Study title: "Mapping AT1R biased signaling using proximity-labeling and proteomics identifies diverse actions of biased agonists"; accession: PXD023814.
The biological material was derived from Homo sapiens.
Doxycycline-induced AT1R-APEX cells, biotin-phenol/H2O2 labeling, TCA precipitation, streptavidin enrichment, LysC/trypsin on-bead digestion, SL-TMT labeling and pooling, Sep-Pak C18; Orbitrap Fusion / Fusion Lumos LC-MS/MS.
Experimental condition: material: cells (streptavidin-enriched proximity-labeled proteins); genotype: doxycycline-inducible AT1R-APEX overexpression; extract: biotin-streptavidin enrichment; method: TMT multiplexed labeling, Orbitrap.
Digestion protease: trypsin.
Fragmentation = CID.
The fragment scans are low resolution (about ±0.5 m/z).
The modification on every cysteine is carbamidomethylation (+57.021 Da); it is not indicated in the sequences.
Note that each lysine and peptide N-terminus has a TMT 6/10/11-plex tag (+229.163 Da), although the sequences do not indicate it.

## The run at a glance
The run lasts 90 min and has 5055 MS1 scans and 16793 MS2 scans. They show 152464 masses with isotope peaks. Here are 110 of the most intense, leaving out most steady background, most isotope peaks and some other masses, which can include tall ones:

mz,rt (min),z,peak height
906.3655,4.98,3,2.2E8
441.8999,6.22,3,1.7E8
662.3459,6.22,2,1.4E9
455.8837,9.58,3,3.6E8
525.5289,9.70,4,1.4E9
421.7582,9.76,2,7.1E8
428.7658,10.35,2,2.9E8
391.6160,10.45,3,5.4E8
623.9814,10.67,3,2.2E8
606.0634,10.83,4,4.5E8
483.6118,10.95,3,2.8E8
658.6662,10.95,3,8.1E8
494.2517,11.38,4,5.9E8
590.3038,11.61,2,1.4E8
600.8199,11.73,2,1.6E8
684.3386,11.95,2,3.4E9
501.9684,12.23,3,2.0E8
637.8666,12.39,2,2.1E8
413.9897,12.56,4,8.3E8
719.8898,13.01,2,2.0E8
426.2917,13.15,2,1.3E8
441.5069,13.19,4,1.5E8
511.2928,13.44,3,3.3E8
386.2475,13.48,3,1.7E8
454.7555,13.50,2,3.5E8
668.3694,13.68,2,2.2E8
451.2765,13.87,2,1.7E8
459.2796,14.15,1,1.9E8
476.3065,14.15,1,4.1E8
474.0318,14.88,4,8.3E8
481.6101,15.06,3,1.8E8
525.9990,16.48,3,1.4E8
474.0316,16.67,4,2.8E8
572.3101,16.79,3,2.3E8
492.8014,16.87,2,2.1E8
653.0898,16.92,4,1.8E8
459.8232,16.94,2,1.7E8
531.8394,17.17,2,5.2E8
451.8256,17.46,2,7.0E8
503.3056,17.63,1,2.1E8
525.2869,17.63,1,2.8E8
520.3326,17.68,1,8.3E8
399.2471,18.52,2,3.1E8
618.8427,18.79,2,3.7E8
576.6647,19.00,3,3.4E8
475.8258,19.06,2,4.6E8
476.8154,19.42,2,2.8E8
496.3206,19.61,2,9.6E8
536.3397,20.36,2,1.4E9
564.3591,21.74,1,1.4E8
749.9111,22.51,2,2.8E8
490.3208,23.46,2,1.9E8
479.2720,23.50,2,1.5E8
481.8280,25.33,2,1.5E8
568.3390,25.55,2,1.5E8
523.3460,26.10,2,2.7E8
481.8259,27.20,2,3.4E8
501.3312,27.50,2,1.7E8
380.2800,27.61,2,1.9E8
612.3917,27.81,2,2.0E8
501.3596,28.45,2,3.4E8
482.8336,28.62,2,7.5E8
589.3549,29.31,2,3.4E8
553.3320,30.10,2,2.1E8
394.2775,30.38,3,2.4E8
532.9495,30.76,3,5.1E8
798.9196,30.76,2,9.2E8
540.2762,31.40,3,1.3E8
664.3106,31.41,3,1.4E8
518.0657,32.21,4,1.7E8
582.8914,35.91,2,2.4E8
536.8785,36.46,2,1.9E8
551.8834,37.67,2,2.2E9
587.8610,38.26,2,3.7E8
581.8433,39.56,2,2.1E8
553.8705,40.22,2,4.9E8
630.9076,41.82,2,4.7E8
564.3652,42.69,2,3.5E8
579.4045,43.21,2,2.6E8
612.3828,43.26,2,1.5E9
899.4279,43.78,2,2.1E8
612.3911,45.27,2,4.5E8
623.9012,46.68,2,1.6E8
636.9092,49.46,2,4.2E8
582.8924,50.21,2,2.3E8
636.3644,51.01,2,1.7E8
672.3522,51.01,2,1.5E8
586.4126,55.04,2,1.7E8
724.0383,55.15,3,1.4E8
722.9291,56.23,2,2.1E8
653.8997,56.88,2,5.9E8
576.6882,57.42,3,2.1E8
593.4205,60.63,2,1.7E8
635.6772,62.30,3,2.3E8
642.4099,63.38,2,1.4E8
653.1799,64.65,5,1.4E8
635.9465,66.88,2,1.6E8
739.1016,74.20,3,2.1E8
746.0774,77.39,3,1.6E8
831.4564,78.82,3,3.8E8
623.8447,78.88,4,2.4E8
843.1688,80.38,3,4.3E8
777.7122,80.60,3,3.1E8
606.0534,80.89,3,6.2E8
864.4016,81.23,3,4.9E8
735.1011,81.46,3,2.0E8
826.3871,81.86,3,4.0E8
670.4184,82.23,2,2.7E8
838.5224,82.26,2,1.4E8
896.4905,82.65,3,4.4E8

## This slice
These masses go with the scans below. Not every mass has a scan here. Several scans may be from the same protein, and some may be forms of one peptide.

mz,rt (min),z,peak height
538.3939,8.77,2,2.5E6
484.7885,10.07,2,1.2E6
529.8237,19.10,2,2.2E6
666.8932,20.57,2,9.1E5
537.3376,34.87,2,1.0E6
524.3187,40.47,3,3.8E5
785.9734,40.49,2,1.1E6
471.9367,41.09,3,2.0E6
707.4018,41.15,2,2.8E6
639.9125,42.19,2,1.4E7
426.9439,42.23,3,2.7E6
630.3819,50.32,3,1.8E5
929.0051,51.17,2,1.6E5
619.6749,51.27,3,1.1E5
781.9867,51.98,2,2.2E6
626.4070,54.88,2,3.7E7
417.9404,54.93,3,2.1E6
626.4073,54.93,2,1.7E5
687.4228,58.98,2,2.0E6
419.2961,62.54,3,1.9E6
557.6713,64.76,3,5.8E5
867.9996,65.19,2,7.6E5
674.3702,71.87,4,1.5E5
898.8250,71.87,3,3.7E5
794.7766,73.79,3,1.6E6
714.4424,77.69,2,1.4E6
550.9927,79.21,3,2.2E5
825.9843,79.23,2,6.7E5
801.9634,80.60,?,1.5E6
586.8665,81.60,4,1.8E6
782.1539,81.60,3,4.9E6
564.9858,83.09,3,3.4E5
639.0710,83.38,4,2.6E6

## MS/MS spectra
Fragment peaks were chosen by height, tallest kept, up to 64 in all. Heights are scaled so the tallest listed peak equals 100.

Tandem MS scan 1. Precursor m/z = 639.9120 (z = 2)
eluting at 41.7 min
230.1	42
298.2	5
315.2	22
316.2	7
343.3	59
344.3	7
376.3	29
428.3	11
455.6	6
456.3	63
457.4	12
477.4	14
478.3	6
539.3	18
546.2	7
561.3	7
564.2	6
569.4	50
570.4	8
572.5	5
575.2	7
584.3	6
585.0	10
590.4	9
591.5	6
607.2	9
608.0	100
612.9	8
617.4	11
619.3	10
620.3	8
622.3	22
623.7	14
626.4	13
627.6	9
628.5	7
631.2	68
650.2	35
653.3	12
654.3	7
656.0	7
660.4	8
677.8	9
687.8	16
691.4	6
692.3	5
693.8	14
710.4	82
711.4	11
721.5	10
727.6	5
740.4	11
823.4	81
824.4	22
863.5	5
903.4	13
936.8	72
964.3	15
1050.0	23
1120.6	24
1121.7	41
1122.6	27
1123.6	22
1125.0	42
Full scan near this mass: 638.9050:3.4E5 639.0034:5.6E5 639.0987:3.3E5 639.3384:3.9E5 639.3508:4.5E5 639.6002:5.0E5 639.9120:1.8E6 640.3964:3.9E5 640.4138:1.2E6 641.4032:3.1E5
Peak assignments: y1 +K at 376.3; y2 +Y at 539.3; y3 +N at 653.3; y4 +G at 710.4; y5 +L at 823.4; b1 +L at 343.3; b2 +I at 456.3; b3 +L at 569.4; b4 +G at 626.4; b5 +N at 740.4; b6 +Y at 903.4; a1 at 315.2; a2 at 428.3; parent-H2O^2+ at 631.2; b2 M+1 at 457.4; b3 M+1 at 570.4; y4 M+1 at 711.4; y5 M+1 at 824.4
Suggested sequence: LILGNYK
Chance of being right: 99%

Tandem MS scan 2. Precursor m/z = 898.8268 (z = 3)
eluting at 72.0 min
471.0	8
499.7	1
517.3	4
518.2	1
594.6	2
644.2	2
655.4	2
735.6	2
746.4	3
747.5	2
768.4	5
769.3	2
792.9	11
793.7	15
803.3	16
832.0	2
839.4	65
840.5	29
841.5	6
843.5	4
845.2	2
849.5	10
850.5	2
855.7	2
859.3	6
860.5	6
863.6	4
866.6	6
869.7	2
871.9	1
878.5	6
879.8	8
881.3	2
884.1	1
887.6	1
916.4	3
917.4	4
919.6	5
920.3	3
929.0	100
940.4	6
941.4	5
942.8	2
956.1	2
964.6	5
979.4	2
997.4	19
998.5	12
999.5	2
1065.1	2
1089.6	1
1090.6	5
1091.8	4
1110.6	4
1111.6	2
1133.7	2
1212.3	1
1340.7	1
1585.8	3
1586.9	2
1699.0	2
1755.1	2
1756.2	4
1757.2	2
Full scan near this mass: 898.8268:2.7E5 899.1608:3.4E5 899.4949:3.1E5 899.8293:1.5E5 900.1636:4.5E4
Peak assignments: y5 at 517.3; y7 +TQ at 746.4; y8 +P at 843.5; y9 +P at 940.4; y9^2+ at 471.0; y10 +G at 997.4; y11 +L at 1110.6; y15^2+ at 803.3; y17^2+ +PG at 879.8; b5 at 768.4; b6 +A at 839.4; b9 +PPG at 1090.6; b13^2+ at 792.9; b14^2+ +L at 849.5; b15^2+ +G at 878.5; b16-H2O^2+ at 917.4; y5 M+1 at 518.2; b5 M+1 at 769.3; b6 M+1 at 840.5; y10 M+1 at 998.5
Suggested sequence: QPSLLAPPGPPNWLGPPTQSGTPR
Chance of being right: 90%

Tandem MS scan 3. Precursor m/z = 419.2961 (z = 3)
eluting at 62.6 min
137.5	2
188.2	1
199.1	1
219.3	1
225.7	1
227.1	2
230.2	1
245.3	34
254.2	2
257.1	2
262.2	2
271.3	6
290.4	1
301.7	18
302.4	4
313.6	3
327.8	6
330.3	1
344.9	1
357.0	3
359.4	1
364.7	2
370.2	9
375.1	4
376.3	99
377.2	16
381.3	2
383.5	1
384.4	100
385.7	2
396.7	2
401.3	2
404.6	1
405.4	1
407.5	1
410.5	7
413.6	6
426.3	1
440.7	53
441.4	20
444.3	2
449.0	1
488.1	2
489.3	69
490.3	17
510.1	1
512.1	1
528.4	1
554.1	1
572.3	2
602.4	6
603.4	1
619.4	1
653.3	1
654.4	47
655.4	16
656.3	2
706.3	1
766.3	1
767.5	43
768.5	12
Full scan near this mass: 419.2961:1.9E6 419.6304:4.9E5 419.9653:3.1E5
Peak assignments: y1 +K at 376.3; y2 +L at 489.3; y2^2+ at 245.3; y3 +I at 602.4; y3^2+ at 301.7; b4 at 654.4; b4^2+ at 327.8; b5 +I at 767.5; b5^2+ at 384.4; b6^2+ +L at 440.7; b5-H2O^2+ at 375.1; parent-H2O^3+ at 413.6; y1 M+1 at 377.2; y2 M+1 at 490.3; y3 M+1 at 603.4; b4 M+1 at 655.4; b5 M+1 at 768.5
Suggested sequence: LTPLILK
Chance of being right: 60%

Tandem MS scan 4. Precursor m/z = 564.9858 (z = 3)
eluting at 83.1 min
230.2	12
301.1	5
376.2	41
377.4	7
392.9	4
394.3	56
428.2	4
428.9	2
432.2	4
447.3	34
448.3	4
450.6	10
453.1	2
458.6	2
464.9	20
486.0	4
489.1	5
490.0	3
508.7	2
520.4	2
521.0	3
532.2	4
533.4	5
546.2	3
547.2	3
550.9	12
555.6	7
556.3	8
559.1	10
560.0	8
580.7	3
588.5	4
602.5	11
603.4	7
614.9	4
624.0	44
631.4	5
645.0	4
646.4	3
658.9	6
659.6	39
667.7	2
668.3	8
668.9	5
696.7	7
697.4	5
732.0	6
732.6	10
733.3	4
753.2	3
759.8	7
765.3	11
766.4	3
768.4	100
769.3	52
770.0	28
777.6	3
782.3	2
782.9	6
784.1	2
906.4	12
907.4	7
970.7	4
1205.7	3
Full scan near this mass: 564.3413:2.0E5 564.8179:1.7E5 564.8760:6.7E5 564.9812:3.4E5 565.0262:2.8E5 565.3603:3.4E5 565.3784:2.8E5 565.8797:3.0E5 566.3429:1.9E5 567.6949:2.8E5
Peak assignments: y1 +K at 376.2; y3 +LI at 602.5; y4 +Y at 765.3; y7^2+ +LME(+21.98) at 580.7; y8^2+ +T at 631.4; b1 +A at 301.1; b2 +M at 432.2; b3 +T at 533.4; b4 +L at 646.4; b5 +M at 777.6; b6^2+ +E(+21.98) at 464.9; b9^2+ +YLI at 659.6; y5-NH3^2+ at 450.6; parent-H2O^3+ at 559.1; y1 M+1 at 377.4; y4 M+1 at 766.4
Suggested sequence: AMTLMEYLIK, carrying a sodium ion in place of a proton (+21.982 Da) at an undetermined site
Chance of being right: 40%

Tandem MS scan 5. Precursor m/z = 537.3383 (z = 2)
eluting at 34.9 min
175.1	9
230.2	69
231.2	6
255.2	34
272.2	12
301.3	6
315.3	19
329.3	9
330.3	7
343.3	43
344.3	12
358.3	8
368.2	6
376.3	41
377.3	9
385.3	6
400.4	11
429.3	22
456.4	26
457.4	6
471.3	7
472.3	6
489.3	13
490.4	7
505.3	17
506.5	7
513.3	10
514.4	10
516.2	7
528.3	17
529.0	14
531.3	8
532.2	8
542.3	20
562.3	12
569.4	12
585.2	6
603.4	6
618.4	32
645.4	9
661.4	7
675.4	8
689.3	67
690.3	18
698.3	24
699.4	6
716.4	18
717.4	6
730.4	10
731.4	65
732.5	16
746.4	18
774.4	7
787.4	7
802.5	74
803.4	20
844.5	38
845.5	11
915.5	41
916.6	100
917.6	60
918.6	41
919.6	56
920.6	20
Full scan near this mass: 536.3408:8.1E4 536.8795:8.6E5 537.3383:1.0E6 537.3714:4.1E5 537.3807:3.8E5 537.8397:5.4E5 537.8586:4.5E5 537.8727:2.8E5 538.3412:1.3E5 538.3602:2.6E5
Peak assignments: y1 +R at 175.1; y2 +P at 272.2; y3 +L at 385.3; y4 +F at 532.2; y5 +L at 645.4; y6 +A at 716.4; y7 +A at 787.4; b2 +GA at 358.3; b3 +A at 429.3; b4 +L at 542.3; b5 +F at 689.3; b6 +L at 802.5; y3-NH3 at 368.2; a5 at 661.4; a6 at 774.4; parent-H2O^2+ at 528.3; b5 M+1 at 690.3; y6 M+1 at 717.4; b6 M+1 at 803.4
Suggested sequence: GAALFLPR
Chance of being right: 99%

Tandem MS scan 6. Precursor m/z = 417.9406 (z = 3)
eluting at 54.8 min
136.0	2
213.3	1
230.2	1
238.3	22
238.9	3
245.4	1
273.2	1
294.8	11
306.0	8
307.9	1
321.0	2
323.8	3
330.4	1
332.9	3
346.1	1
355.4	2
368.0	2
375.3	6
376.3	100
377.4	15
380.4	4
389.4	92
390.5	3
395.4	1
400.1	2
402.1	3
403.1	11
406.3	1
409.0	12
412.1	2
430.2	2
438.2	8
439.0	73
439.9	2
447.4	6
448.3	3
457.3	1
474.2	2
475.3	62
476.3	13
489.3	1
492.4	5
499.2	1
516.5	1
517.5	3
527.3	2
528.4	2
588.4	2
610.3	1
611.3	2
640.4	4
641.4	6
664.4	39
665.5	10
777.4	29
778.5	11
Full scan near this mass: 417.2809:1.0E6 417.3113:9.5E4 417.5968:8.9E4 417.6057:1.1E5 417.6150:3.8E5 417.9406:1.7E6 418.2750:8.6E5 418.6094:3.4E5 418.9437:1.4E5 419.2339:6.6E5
Peak assignments: y1 +K at 376.3; y2 +V at 475.3; y2^2+ at 238.3; y3 +I at 588.4; y3^2+ at 294.8; b4 at 664.4; b4^2+ at 332.9; b5 +I at 777.4; b5^2+ at 389.4; b6^2+ +V at 439.0; b4-H2O^2+ at 323.8; b5-H2O^2+ at 380.4; y5-H2O^2+ or y5-NH3^2+ at 403.1; y1 M+1 at 377.4; y2 M+1 at 476.3; b4 M+1 at 665.5; b5 M+1 at 778.5
Suggested sequence: LSSFIVK
Chance of being right: 95%

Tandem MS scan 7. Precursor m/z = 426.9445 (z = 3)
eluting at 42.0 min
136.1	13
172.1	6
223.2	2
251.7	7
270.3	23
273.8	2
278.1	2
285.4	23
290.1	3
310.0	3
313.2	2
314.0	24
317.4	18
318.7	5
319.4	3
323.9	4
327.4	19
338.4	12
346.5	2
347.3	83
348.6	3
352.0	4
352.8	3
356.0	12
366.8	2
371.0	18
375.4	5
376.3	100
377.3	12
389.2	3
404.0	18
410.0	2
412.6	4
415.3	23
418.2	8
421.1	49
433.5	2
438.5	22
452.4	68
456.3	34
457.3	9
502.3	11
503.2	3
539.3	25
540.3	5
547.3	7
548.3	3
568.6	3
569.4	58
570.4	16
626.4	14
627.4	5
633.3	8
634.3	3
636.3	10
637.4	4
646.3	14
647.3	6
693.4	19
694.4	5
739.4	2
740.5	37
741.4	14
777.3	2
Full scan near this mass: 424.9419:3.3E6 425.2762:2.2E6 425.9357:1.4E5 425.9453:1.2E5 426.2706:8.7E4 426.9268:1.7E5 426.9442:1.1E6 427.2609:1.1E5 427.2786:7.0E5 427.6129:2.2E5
Same neutral mass as scan 1, at another charge and at about the same time. Recurring here: that scan's b2, b3, b4, b5, y1 and y2.
Peak assignments: y1 +K at 376.3; y2 +Y at 539.3; y2^2+ at 270.3; y3^2+ +N at 327.4; y4^2+ +G at 356.0; b2 +LI at 456.3; b3 +L at 569.4; b3^2+ at 285.4; b4 +G at 626.4; b4^2+ at 314.0; b5 +N at 740.5; b5^2+ at 371.0; b6^2+ +Y at 452.4; y3-NH3 at 636.3; y4-NH3 at 693.4; parent-H2O^3+ at 421.1; imm Y at 136.1; y1 M+1 at 377.3; b2 M+1 at 457.3; y2 M+1 at 540.3; b3 M+1 at 570.4; b4 M+1 at 627.4; y3-NH3 M+1 at 637.4; y4-NH3 M+1 at 694.4; b5 M+1 at 741.4
Suggested sequence: LILGNYK
Chance of being right: 98%

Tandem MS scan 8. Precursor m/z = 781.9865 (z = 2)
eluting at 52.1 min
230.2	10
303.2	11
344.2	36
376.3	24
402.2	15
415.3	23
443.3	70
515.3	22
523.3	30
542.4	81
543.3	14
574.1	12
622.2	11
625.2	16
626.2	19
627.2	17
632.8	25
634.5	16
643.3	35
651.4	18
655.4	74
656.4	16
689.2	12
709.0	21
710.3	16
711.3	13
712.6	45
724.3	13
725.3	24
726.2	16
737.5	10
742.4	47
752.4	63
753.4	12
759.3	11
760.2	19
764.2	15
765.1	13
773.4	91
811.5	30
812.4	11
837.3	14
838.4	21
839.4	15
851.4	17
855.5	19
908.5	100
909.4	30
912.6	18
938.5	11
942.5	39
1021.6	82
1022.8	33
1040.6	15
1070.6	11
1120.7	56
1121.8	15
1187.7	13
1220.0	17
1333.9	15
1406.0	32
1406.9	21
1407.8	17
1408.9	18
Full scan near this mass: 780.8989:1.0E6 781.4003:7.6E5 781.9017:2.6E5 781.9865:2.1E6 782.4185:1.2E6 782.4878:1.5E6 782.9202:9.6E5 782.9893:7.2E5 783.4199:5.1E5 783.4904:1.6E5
Peak assignments: y1 +K at 376.3; y2 +F at 523.3; y3 +Q at 651.4; y4 +T at 752.4; y5 +V at 851.4; y6 +G at 908.5; y7 +L at 1021.6; y8 +V at 1120.7; b1 +N at 344.2; b2 +V at 443.3; b3 +V at 542.4; b4 +L at 655.4; b5 +G at 712.6; b6 +V at 811.5; b7 +T at 912.6; b8 +Q at 1040.6; b9 +F at 1187.7; a2 at 415.3; parent-H2O^2+ at 773.4; b3 M+1 at 543.3; b4 M+1 at 656.4; y4 M+1 at 753.4; b6 M+1 at 812.4; y6 M+1 at 909.4; y7 M+1 at 1022.8; y8 M+1 at 1121.8
Suggested sequence: NVVLGVTQFK
Chance of being right: 99%

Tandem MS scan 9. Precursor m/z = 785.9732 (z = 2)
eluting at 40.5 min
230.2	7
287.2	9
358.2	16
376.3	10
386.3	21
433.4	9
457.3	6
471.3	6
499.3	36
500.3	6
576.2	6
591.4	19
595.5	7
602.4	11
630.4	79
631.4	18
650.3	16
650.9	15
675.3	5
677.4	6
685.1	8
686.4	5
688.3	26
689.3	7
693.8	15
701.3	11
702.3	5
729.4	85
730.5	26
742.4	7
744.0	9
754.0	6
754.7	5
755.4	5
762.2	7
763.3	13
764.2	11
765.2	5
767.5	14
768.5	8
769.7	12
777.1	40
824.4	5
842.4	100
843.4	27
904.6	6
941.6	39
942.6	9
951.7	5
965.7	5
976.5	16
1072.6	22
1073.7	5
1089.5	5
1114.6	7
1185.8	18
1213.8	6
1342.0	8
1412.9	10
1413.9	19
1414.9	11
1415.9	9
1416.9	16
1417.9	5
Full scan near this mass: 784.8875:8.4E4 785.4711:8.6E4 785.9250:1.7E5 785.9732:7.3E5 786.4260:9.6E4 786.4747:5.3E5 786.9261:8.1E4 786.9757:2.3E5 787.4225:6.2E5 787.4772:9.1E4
Peak assignments: y1 +K at 376.3; y2 +G at 433.4; y4 +GT at 591.4; y5 +P at 688.3; y7 +GP at 842.4; y8 +V at 941.6; y9 +M at 1072.6; y10 +L at 1185.8; b1 +G at 287.2; b2 +V at 386.3; b3 +L at 499.3; b4 +M at 630.4; b5 +V at 729.4; y6-H2O at 767.5; y7-H2O at 824.4; a3 at 471.3; a4 at 602.4; a2 or y1-H2O at 358.2; parent-H2O^2+ at 777.1; b3 M+1 at 500.3; b4 M+1 at 631.4; y5 M+1 at 689.3; b5 M+1 at 730.5; y7 M+1 at 843.4; y8 M+1 at 942.6; y9 M+1 at 1073.7
Suggested sequence: GVLMVGPPGTGK
Chance of being right: 99%

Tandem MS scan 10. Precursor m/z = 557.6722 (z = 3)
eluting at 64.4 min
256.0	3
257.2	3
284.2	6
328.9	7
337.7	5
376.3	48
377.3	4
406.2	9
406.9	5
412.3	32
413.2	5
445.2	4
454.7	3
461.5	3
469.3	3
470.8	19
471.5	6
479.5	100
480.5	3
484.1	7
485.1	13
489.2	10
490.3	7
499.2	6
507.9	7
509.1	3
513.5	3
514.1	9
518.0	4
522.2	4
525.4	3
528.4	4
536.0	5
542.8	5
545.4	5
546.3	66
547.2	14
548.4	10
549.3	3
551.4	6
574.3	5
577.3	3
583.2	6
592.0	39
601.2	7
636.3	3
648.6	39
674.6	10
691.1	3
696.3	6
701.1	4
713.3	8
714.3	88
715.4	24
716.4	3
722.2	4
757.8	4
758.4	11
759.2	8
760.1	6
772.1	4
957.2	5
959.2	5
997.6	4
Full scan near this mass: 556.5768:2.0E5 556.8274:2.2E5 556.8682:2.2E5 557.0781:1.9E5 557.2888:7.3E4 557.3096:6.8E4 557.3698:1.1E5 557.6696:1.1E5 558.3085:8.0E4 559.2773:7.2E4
Peak assignments: y1 +K at 376.3; y2 +L at 489.2; y3 +G at 546.3; y4 +Q at 674.6; y6^2+ +PW at 479.5; y7^2+ +L at 536.0; b3 +NLG at 514.1; b4 +S at 601.2; b5 +L at 714.3; b6^2+ +P at 406.2; b9^2+ +WQG at 592.0; b10^2+ +L at 648.6; y1 M+1 at 377.3; y3 M+1 at 547.2; b5 M+1 at 715.4
Suggested sequence: NLGSLPWQGLK
Chance of being right: 99%

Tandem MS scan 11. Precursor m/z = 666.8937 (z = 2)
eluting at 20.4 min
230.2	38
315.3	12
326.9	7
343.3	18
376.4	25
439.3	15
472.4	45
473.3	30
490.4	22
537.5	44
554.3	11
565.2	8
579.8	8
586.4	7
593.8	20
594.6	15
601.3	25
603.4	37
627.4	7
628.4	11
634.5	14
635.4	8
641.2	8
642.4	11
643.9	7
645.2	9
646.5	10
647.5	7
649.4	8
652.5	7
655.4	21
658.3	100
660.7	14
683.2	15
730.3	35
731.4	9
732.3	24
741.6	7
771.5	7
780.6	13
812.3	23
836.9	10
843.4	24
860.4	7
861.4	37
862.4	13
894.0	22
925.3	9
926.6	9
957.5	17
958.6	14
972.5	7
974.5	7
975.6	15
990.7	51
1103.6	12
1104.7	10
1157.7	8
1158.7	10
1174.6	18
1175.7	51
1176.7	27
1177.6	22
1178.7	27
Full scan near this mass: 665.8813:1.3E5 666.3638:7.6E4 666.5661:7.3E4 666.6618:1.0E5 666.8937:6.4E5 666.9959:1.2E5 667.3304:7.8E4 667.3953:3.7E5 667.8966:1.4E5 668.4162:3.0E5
Peak assignments: y1 +K at 376.4; y2 +N at 490.4; y3 +L at 603.4; y4 +E at 732.3; y5 +E at 861.4; y6 +E at 990.7; b1 +I at 343.3; b3 +EE at 601.3; b4 +E at 730.3; b5 +L at 843.4; b6 +N at 957.5; y3-NH3 at 586.4; y6-H2O at 972.5; a1 at 315.3; b2 or y2-H2O at 472.4; parent-H2O^2+ at 658.3; b4 M+1 at 731.4; y5 M+1 at 862.4
Suggested sequence: IEEELNK
Chance of being right: 95%

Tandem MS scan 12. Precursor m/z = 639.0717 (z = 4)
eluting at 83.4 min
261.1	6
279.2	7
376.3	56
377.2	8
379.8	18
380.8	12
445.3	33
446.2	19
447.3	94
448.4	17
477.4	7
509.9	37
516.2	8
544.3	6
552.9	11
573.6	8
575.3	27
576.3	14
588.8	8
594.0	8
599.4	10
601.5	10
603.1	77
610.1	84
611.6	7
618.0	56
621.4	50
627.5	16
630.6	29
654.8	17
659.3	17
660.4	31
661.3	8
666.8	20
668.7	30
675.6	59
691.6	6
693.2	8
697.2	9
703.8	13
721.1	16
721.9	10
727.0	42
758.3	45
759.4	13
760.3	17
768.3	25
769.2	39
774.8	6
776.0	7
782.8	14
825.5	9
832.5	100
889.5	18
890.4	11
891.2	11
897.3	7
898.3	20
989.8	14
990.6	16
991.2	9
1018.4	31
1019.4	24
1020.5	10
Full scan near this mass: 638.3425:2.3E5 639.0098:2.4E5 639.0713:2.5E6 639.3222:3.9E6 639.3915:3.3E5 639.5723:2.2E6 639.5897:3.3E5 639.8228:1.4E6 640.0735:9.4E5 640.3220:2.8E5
Peak assignments: y1 +K at 376.3; y2 +A at 447.3; y3 +Q at 575.3; y7 at 990.6; y8^2+ +N at 552.9; y9^2+ +N at 610.1; y10^2+ +M at 675.6; y11^2+ +W at 768.3; y13^2+ +ME at 898.3; b4 at 659.3; b5 +V at 758.3; b6 +M at 889.5; b7 +E at 1018.4; b9^2+ +WM at 668.7; b11^2+ +NN at 782.8; b13^2+ +VM at 897.3; y1 M+1 at 377.2; y2 M+1 at 448.4; b5 M+1 at 759.4; b6 M+1 at 890.4; b7 M+1 at 1019.4
Suggested sequence: SVNEVMEWMNNVMNAQAK
Chance of being right: 99%

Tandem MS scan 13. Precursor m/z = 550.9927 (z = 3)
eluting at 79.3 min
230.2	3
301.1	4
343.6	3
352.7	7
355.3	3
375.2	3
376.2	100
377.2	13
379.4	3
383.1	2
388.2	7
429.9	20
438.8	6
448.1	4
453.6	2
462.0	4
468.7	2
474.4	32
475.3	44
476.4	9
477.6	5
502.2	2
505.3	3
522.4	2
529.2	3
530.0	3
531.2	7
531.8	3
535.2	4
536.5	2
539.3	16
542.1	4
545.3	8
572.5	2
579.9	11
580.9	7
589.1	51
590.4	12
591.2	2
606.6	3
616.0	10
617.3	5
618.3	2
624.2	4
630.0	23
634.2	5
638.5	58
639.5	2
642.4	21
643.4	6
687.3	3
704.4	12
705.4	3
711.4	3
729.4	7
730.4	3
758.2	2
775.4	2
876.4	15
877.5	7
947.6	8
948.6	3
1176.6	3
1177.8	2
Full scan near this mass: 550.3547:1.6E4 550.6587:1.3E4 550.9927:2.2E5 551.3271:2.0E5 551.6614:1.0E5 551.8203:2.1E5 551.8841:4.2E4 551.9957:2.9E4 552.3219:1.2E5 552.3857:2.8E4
Peak assignments: y1 +K at 376.2; y2 +V at 475.3; y3 +D at 590.4; y4 +N at 704.4; y4^2+ at 352.7; y5 +A at 775.4; y5^2+ at 388.2; y7^2+ +SF at 505.3; b3 +LWL at 642.4; b4 +S at 729.4; b5 +F at 876.4; b5^2+ at 438.8; b6 +A at 947.6; b6^2+ at 474.4; b8 +ND at 1176.6; b8^2+ at 589.1; b9^2+ +V at 638.5; y4-NH3 at 687.3; b4-H2O at 711.4; b5-H2O^2+ at 429.9; b8-H2O^2+ at 579.9; parent-H2O^3+ at 545.3; y1 M+1 at 377.2; y2 M+1 at 476.4; y3 M+1 at 591.2; b3 M+1 at 643.4; y4 M+1 at 705.4; b4 M+1 at 730.4; b5 M+1 at 877.5; b6 M+1 at 948.6
Suggested sequence: LWLSFANDVK
Chance of being right: 99%

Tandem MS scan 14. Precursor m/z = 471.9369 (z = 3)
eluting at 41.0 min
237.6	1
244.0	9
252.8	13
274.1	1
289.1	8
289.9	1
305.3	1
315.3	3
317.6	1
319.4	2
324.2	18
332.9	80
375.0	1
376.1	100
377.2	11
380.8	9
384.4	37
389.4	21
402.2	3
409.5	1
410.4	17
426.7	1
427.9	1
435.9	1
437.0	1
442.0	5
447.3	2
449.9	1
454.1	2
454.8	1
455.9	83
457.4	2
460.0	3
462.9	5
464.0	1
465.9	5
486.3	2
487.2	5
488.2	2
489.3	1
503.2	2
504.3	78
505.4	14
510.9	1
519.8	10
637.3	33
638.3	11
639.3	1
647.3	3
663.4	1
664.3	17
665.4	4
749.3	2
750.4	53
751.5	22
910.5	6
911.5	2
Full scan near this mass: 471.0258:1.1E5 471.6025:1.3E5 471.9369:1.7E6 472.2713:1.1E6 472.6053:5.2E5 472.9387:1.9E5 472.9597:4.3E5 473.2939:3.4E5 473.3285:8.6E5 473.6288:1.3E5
Peak assignments: y2 +QK at 504.3; y2^2+ at 252.8; y3 +C at 664.3; y3^2+ at 332.9; y4^2+ +L at 389.4; b3 +FPY at 637.3; b4 +L at 750.4; b5 +C at 910.5; b5^2+ at 455.9; b6^2+ +Q at 519.8; y2-NH3 at 487.2; y3-NH3 at 647.3; b4^2+ or y1 at 376.1; parent-H2O^3+ at 465.9; y2-NH3 M+1 at 488.2; y2 M+1 at 505.4; b3 M+1 at 638.3; y3 M+1 at 665.4; b4 M+1 at 751.5; b5 M+1 at 911.5
Suggested sequence: FPYLCQK
Chance of being right: 99%

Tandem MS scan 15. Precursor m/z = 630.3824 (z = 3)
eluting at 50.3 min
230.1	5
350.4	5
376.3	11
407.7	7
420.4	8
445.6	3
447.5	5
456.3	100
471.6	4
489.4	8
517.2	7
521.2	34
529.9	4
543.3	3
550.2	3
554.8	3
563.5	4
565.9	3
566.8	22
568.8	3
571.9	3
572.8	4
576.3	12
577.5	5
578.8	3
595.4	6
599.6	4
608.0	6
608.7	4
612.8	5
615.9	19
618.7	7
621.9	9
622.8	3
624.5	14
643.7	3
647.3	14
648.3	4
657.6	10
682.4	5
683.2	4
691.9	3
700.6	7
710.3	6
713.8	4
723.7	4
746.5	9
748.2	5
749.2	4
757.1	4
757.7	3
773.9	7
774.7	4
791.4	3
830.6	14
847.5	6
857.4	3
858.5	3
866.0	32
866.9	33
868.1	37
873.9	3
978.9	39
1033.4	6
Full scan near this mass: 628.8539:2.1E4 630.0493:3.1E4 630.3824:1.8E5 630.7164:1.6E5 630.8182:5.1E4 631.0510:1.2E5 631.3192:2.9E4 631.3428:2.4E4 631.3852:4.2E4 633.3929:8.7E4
Peak assignments: y1 +K at 376.3; y2 +L at 489.4; y3 +S at 576.3; y4 +A at 647.3; y5 +V at 746.5; y6 +T at 847.5; y12^2+ at 773.9; b3 +LTV at 543.3; b6^2+ +RPD at 456.3; b9^2+ +MTV at 621.9; b10^2+ +A at 657.6; parent-H2O^3+ at 624.5
Suggested sequence: LTVRPDMTVASLK
Chance of being right: 99%

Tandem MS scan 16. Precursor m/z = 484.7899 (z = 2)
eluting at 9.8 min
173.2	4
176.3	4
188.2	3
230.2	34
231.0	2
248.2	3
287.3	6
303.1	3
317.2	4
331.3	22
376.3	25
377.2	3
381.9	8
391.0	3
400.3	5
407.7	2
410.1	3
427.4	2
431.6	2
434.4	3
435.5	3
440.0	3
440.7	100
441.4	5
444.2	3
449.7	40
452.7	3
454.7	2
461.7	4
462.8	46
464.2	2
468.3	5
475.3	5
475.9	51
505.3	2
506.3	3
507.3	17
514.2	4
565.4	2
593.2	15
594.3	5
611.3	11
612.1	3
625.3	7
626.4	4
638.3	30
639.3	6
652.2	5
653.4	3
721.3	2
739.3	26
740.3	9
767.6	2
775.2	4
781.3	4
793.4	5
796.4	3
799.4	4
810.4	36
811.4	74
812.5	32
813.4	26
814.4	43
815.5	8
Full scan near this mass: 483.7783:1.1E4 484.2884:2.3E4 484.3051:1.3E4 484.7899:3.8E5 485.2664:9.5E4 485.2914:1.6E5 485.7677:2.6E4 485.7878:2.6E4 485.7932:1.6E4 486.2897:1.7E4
Peak assignments: nothing assigned
Suggested sequence: none found

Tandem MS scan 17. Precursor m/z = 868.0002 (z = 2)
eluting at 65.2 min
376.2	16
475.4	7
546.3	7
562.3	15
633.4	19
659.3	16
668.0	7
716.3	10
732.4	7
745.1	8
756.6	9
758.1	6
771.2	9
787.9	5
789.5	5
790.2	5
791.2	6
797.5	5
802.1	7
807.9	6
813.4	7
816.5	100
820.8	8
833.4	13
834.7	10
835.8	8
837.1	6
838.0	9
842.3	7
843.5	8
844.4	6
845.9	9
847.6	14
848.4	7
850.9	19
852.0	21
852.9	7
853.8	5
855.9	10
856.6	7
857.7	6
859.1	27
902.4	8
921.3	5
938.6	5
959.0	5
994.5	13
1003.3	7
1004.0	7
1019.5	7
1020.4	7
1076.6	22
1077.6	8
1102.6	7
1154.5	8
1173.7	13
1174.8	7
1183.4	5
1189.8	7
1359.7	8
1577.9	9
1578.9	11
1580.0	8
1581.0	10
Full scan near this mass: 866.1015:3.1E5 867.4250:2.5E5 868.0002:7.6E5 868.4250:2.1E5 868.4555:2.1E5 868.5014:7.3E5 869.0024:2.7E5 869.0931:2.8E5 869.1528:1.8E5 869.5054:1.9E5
Peak assignments: y1 +K at 376.2; y2 +W at 562.3; y3 +A at 633.4; y4 +V at 732.4; y5 +T at 833.4; y6 +W at 1019.5; y7 +G at 1076.6; y8 +L at 1189.8; b3 +SGT at 475.4; b4 +A at 546.3; b5 +L at 659.3; b6 +G at 716.3; b7 +W at 902.4; b9 +TV at 1102.6; b10 +A at 1173.7; b11 +W at 1359.7; y5-NH3 at 816.5; parent-H2O^2+ at 859.1; y7 M+1 at 1077.6; b10 M+1 at 1174.8
Suggested sequence: SGTALGWTVAWK
Chance of being right: 99%

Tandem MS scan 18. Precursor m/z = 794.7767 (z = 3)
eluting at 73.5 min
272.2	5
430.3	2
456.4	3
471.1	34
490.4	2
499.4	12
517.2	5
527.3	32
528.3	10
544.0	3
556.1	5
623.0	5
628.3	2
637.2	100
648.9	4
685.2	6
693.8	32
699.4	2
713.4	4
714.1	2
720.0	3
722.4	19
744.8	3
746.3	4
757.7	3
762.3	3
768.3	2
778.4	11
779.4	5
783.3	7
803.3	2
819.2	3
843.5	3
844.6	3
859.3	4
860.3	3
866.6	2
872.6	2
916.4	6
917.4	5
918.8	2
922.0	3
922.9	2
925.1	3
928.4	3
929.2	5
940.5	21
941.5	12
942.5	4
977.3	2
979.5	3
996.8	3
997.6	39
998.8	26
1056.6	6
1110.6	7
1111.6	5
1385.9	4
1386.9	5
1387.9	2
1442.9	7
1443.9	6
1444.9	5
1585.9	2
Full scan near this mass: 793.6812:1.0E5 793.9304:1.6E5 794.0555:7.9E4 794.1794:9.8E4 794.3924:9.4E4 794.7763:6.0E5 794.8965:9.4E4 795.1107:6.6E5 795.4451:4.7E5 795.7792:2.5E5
Relative to scan 2, the neutral mass is about 312.15 Da lighter. Shared peaks include scan 2's y5, y7, y8, y9, y9^2+, y10 and y11. Shifted by that mass, divided by the ion's charge: that scan's b5 to 456.4 (b2 here), b6 to 527.3 (b3 here), b9 to 778.4 (b6 here), b13^2+ to 637.2 (b10^2+ here), b14^2+ to 693.8 (b11^2+ here).
Peak assignments: y2 +PR at 272.2; y4 +GT at 430.3; y5 +S at 517.2; y7 +TQ at 746.3; y8 +P at 843.5; y9 +P at 940.5; y9^2+ at 471.1; y10 +G at 997.6; y11 +L at 1110.6; y12^2+ +W at 648.9; y18^2+ at 928.4; b2 +LL at 456.4; b3 +A at 527.3; b6 +PPG at 778.4; b10^2+ at 637.2; b11 +L at 1385.9; b11^2+ at 693.8; b12 +G at 1442.9; b12^2+ at 722.4; y10-H2O at 979.5; y10^2+ or a3 at 499.4; b3 M+1 at 528.3; b6 M+1 at 779.4; y9 M+1 at 941.5; y11 M+1 at 1111.6; b12 M+1 at 1443.9
Suggested sequence: LLAPPGPPNWLGPPTQSGTPR
Chance of being right: 99%

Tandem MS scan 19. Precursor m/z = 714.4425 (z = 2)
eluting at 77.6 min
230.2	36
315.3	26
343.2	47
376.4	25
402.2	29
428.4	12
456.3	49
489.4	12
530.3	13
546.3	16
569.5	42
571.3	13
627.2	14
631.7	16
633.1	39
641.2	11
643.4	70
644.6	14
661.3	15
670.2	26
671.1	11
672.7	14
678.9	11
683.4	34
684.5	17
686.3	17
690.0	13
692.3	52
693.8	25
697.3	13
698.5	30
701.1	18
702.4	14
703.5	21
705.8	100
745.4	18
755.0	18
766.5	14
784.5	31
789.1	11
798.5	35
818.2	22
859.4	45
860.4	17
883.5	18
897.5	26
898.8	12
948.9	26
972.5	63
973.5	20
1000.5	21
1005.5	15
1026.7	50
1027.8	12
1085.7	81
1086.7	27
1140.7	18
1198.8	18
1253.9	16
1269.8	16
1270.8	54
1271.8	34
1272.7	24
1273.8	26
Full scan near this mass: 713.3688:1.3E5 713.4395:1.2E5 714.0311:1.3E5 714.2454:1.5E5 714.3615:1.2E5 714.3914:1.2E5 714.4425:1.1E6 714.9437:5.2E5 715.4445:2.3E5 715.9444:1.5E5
Peak assignments: y3 +NLR at 402.2; y6 +TLE at 745.4; y7 +N at 859.4; y8 +L at 972.5; y9 +L at 1085.7; b1 +L at 343.2; b2 +L at 456.3; b3 +L at 569.5; b4 +N at 683.4; b5 +T at 784.5; b6 +L at 897.5; b7 +E at 1026.7; b8 +N at 1140.7; b9 +L at 1253.9; b5-H2O at 766.5; a1 at 315.3; a2 at 428.4; parent-H2O^2+ at 705.8; b4 M+1 at 684.5; y7 M+1 at 860.4; y8 M+1 at 973.5; b7 M+1 at 1027.8; y9 M+1 at 1086.7
Suggested sequence: LLLNTLENLR
Chance of being right: 99%

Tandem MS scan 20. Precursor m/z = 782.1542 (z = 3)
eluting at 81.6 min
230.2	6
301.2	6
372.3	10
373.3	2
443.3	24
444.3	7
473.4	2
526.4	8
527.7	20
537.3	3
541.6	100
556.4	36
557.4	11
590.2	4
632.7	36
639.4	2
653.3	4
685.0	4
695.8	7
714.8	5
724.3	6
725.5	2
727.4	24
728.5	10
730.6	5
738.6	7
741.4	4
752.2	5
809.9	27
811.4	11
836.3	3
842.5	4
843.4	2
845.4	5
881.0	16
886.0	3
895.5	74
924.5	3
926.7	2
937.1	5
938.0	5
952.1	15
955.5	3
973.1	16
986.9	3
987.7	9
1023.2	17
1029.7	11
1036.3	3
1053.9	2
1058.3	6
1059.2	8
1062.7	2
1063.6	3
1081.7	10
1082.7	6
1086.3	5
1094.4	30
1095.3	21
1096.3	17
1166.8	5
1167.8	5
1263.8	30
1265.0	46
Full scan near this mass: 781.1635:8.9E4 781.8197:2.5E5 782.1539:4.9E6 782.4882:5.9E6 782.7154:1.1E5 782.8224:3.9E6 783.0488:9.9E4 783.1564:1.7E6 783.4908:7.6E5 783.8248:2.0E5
Peak assignments: y7 at 727.4; y8 +D at 842.5; y9 +L at 955.5; y11 +PN at 1166.8; y12 +P at 1263.8; y12^2+ at 632.7; y13^2+ +K at 811.4; y15^2+ +PA at 895.5; b1 +A at 301.2; b2 +A at 372.3; b3 +A at 443.3; b4 +L at 556.4; b5 +P at 653.3; b7 +AK at 1081.7; b7^2+ at 541.6; b11^2+ at 752.2; b12^2+ +D at 809.9; b14^2+ +AA at 881.0; b15^2+ +L at 937.1; y6-NH3 at 639.4; y10-H2O^2+ at 526.4; b2 M+1 at 373.3; b3 M+1 at 444.3; b4 M+1 at 557.4; y7 M+1 at 728.5; y8 M+1 at 843.4; b7 M+1 at 1082.7
Suggested sequence: AAALPAKPPNLDAALALLR
Chance of being right: 99%

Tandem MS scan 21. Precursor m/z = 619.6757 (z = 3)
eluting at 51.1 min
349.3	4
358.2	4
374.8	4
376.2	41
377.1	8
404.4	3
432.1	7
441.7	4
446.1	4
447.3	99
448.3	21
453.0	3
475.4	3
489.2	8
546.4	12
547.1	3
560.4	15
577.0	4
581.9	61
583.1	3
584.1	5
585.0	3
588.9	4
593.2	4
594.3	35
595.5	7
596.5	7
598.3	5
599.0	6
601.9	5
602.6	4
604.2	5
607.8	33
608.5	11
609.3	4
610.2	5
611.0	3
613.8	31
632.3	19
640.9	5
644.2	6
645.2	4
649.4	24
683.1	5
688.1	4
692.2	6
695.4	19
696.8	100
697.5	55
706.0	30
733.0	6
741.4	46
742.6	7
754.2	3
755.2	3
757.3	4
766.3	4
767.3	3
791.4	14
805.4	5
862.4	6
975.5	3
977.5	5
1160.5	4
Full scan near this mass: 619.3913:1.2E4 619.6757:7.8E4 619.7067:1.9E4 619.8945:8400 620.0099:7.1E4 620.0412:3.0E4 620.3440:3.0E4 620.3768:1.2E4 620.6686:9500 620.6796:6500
Peak assignments: y1 +K at 376.2; y2 +A at 447.3; y3 +F at 594.3; y4 +T at 695.4; y8^2+ at 607.8; b4 at 644.2; b5 +F at 791.4; b6 +W at 977.5; b6^2+ at 489.2; b7^2+ +N at 546.4; b8^2+ +A at 581.9; b9^2+ +T at 632.3; b10^2+ +F at 706.0; b11^2+ +A at 741.4; b10-H2O^2+ at 696.8; parent-H2O^3+ at 613.8; y1 M+1 at 377.1; y2 M+1 at 448.3; y3 M+1 at 595.5
Suggested sequence: QSAQFWNATFAK
Chance of being right: 99%

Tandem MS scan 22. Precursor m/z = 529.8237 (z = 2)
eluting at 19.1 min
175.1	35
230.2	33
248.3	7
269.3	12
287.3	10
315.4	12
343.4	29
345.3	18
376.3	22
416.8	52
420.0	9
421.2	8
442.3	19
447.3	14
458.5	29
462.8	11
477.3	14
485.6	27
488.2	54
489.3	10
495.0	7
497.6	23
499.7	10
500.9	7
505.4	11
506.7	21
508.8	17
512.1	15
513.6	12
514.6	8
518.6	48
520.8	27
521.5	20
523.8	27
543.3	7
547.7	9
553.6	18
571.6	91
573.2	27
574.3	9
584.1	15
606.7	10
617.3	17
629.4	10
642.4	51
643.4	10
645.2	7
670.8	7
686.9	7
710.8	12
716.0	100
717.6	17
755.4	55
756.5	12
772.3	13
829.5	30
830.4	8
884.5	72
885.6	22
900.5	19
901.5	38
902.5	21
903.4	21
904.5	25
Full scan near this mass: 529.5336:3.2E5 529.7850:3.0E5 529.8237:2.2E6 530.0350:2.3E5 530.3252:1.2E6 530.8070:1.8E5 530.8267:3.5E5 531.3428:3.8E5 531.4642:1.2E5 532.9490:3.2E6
Peak assignments: y1 +R at 175.1; y4 +AIE at 488.2; y5 +E at 617.3; b1 +L at 343.4; b2 +V at 442.3; b4 +EA at 642.4; b5 +I at 755.4; b6 +E at 884.5; a3 at 543.3; parent-H2O^2+ at 520.8; y4 M+1 at 489.3; b4 M+1 at 643.4; b5 M+1 at 756.5; b6 M+1 at 885.6
Suggested sequence: LVEAIER
Chance of being right: 50%
Other candidates: LVEALER, 50%
I/L variants: identical fragment masses.

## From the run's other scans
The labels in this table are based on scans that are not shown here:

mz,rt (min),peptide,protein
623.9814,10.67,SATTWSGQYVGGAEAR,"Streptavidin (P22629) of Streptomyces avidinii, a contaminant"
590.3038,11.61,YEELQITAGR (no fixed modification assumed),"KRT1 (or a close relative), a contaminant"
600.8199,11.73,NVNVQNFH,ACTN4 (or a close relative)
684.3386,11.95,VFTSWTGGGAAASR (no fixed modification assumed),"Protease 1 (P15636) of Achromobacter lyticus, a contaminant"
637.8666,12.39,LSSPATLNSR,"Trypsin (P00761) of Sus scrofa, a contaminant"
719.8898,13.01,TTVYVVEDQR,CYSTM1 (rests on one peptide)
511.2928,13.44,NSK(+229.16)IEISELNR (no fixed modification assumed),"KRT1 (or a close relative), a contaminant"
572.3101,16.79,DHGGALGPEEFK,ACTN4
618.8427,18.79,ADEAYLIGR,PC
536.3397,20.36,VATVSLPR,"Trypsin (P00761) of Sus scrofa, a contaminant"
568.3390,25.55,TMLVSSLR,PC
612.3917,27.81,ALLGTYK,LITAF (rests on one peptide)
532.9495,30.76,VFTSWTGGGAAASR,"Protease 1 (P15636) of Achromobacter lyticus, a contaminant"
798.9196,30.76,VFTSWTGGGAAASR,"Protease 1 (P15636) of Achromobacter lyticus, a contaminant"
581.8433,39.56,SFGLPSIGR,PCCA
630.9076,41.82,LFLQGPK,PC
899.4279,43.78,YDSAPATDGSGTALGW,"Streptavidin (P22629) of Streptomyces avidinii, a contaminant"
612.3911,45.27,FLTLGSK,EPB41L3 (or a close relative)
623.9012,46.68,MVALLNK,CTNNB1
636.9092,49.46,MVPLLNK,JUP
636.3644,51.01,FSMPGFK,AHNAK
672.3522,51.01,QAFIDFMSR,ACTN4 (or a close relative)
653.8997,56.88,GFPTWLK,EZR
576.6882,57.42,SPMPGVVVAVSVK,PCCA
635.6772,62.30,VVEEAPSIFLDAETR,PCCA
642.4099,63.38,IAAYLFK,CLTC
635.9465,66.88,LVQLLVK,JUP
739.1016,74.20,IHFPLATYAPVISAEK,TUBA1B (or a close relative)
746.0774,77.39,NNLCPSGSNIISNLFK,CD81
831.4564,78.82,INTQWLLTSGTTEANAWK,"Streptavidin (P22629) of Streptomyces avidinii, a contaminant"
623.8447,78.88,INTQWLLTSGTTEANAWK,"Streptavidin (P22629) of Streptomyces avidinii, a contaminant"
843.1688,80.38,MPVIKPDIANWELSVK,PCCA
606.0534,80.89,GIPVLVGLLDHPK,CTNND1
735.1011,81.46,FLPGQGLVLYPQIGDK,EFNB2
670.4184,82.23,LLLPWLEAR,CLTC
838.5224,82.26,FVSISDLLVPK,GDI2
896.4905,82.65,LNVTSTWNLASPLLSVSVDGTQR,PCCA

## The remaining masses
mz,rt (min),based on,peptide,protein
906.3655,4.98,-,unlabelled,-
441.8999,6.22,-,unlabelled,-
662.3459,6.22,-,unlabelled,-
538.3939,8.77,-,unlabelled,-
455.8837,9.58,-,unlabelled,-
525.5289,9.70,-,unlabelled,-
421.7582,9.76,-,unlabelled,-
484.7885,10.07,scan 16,unlabelled,-
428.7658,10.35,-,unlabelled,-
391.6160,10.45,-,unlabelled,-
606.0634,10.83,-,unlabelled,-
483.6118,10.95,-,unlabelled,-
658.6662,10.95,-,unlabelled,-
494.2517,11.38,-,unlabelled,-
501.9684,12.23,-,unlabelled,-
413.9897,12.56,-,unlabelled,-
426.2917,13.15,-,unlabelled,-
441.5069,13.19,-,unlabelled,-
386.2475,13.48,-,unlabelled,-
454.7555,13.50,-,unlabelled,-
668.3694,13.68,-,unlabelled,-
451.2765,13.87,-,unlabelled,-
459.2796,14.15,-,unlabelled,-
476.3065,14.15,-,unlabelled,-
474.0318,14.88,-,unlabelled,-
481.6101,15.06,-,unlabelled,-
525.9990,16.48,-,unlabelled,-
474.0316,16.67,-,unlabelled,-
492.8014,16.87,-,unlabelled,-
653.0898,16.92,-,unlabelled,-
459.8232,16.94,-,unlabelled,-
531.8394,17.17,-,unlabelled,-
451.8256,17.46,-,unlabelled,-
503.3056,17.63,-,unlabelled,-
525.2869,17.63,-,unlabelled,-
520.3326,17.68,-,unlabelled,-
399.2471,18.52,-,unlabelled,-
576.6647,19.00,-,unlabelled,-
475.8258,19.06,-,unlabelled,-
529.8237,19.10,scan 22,LVEAIER (I or L uncertain),KATNAL1 (or a close relative)
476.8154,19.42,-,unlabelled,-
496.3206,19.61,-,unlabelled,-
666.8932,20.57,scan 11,IEEELNK,SLC6A15 (or a close relative)
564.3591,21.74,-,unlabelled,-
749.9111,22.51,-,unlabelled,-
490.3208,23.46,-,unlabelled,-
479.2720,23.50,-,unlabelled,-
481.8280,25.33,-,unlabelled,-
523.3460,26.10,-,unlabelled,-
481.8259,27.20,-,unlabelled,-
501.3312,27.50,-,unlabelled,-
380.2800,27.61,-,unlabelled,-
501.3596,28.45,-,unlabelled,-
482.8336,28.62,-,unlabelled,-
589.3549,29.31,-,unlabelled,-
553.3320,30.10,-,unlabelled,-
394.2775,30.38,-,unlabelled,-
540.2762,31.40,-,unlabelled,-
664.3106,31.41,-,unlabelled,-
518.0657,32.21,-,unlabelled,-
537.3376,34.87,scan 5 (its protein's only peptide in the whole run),GAALFLPR,SSH2 (rests on one peptide)
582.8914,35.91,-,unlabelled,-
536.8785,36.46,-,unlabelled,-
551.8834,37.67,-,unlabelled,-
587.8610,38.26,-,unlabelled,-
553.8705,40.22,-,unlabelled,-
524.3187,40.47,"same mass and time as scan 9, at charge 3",GVLMVGPPGTGK,KATNAL1 (or a close relative)
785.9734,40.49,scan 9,GVLMVGPPGTGK,KATNAL1 (or a close relative)
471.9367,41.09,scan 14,FPYLCQK,SLC6A15 (or a close relative)
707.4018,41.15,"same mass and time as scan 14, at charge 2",FPYLCQK,SLC6A15 (or a close relative)
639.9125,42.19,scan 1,LILGNYK,ACSL4
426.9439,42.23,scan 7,LILGNYK,ACSL4
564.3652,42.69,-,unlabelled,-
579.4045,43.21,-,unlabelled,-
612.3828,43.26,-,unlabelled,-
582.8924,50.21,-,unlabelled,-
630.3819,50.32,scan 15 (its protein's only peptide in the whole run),LTVRPDMTVASLK,RBCK1 (rests on one peptide)
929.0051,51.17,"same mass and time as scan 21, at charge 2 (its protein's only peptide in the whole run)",QSAQFWNATFAK,RIF1 (rests on one peptide)
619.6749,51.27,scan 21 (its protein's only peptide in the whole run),QSAQFWNATFAK,RIF1 (rests on one peptide)
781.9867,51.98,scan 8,NVVLGVTQFK,DENND4A
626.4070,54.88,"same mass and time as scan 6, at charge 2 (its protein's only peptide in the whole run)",LSSFIVK,ZBTB25 (rests on one peptide)
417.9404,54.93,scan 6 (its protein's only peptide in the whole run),LSSFIVK,ZBTB25 (rests on one peptide)
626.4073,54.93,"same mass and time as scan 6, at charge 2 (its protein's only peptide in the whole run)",LSSFIVK,ZBTB25 (rests on one peptide)
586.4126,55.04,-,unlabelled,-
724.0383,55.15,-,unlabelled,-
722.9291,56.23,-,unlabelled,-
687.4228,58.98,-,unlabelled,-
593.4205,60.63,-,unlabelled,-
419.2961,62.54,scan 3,LTPLILK (uncertain),-
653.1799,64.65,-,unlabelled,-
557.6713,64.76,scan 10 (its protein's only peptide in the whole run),NLGSLPWQGLK,CSNK1D (or a close relative) (rests on one peptide)
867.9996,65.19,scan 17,SGTALGWTVAWK,"Streptavidin (P22629) of Streptomyces avidinii, a contaminant"
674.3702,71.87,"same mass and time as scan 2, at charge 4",QPSLLAPPGPPNWLGPPTQSGTPR,TAOK2
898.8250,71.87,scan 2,QPSLLAPPGPPNWLGPPTQSGTPR,TAOK2
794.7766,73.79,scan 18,LLAPPGPPNWLGPPTQSGTPR,TAOK2
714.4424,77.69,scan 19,LLLNTLENLR,IPO7
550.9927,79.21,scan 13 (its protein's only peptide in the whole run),LWLSFANDVK,AP4E1 (rests on one peptide)
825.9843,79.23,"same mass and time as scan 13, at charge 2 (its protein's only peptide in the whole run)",LWLSFANDVK,AP4E1 (rests on one peptide)
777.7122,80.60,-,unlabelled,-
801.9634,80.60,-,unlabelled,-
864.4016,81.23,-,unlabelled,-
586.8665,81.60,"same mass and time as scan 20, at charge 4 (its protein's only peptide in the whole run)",AAALPAKPPNLDAALALLR,FAM89A (rests on one peptide)
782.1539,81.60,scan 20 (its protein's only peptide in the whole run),AAALPAKPPNLDAALALLR,FAM89A (rests on one peptide)
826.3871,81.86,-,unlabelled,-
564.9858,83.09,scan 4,"AMTLMEYLIK plus a sodium ion in place of a proton (+21.982 Da), site not determined (only a guess)","EPN1, if the peptide is right"
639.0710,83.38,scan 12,SVNEVMEWMNNVMNAQAK,HSPH1

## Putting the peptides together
- Scans 2 and 18: 2 peptides of Isoform 2 of Serine/threonine-protein kinase TAO2 (TAOK2, Q9UL54-2). These scans cover residues 969-992 of its 1049 residues.
- Scans 9 and 22: 2 peptides of Katanin p60 ATPase-containing subunit A-like 1 (KATNAL1, Q9BW62). These scans cover residues 190-196 and 243-254 of its 490 residues. Each could also come from a close relative.
- Scans 11 and 14: 2 peptides of Sodium-dependent neutral amino acid transporter B(0)AT2 (SLC6A15, Q9H2J7). These scans cover residues 87-93 and 428-434 of its 730 residues. Each could also come from a close relative.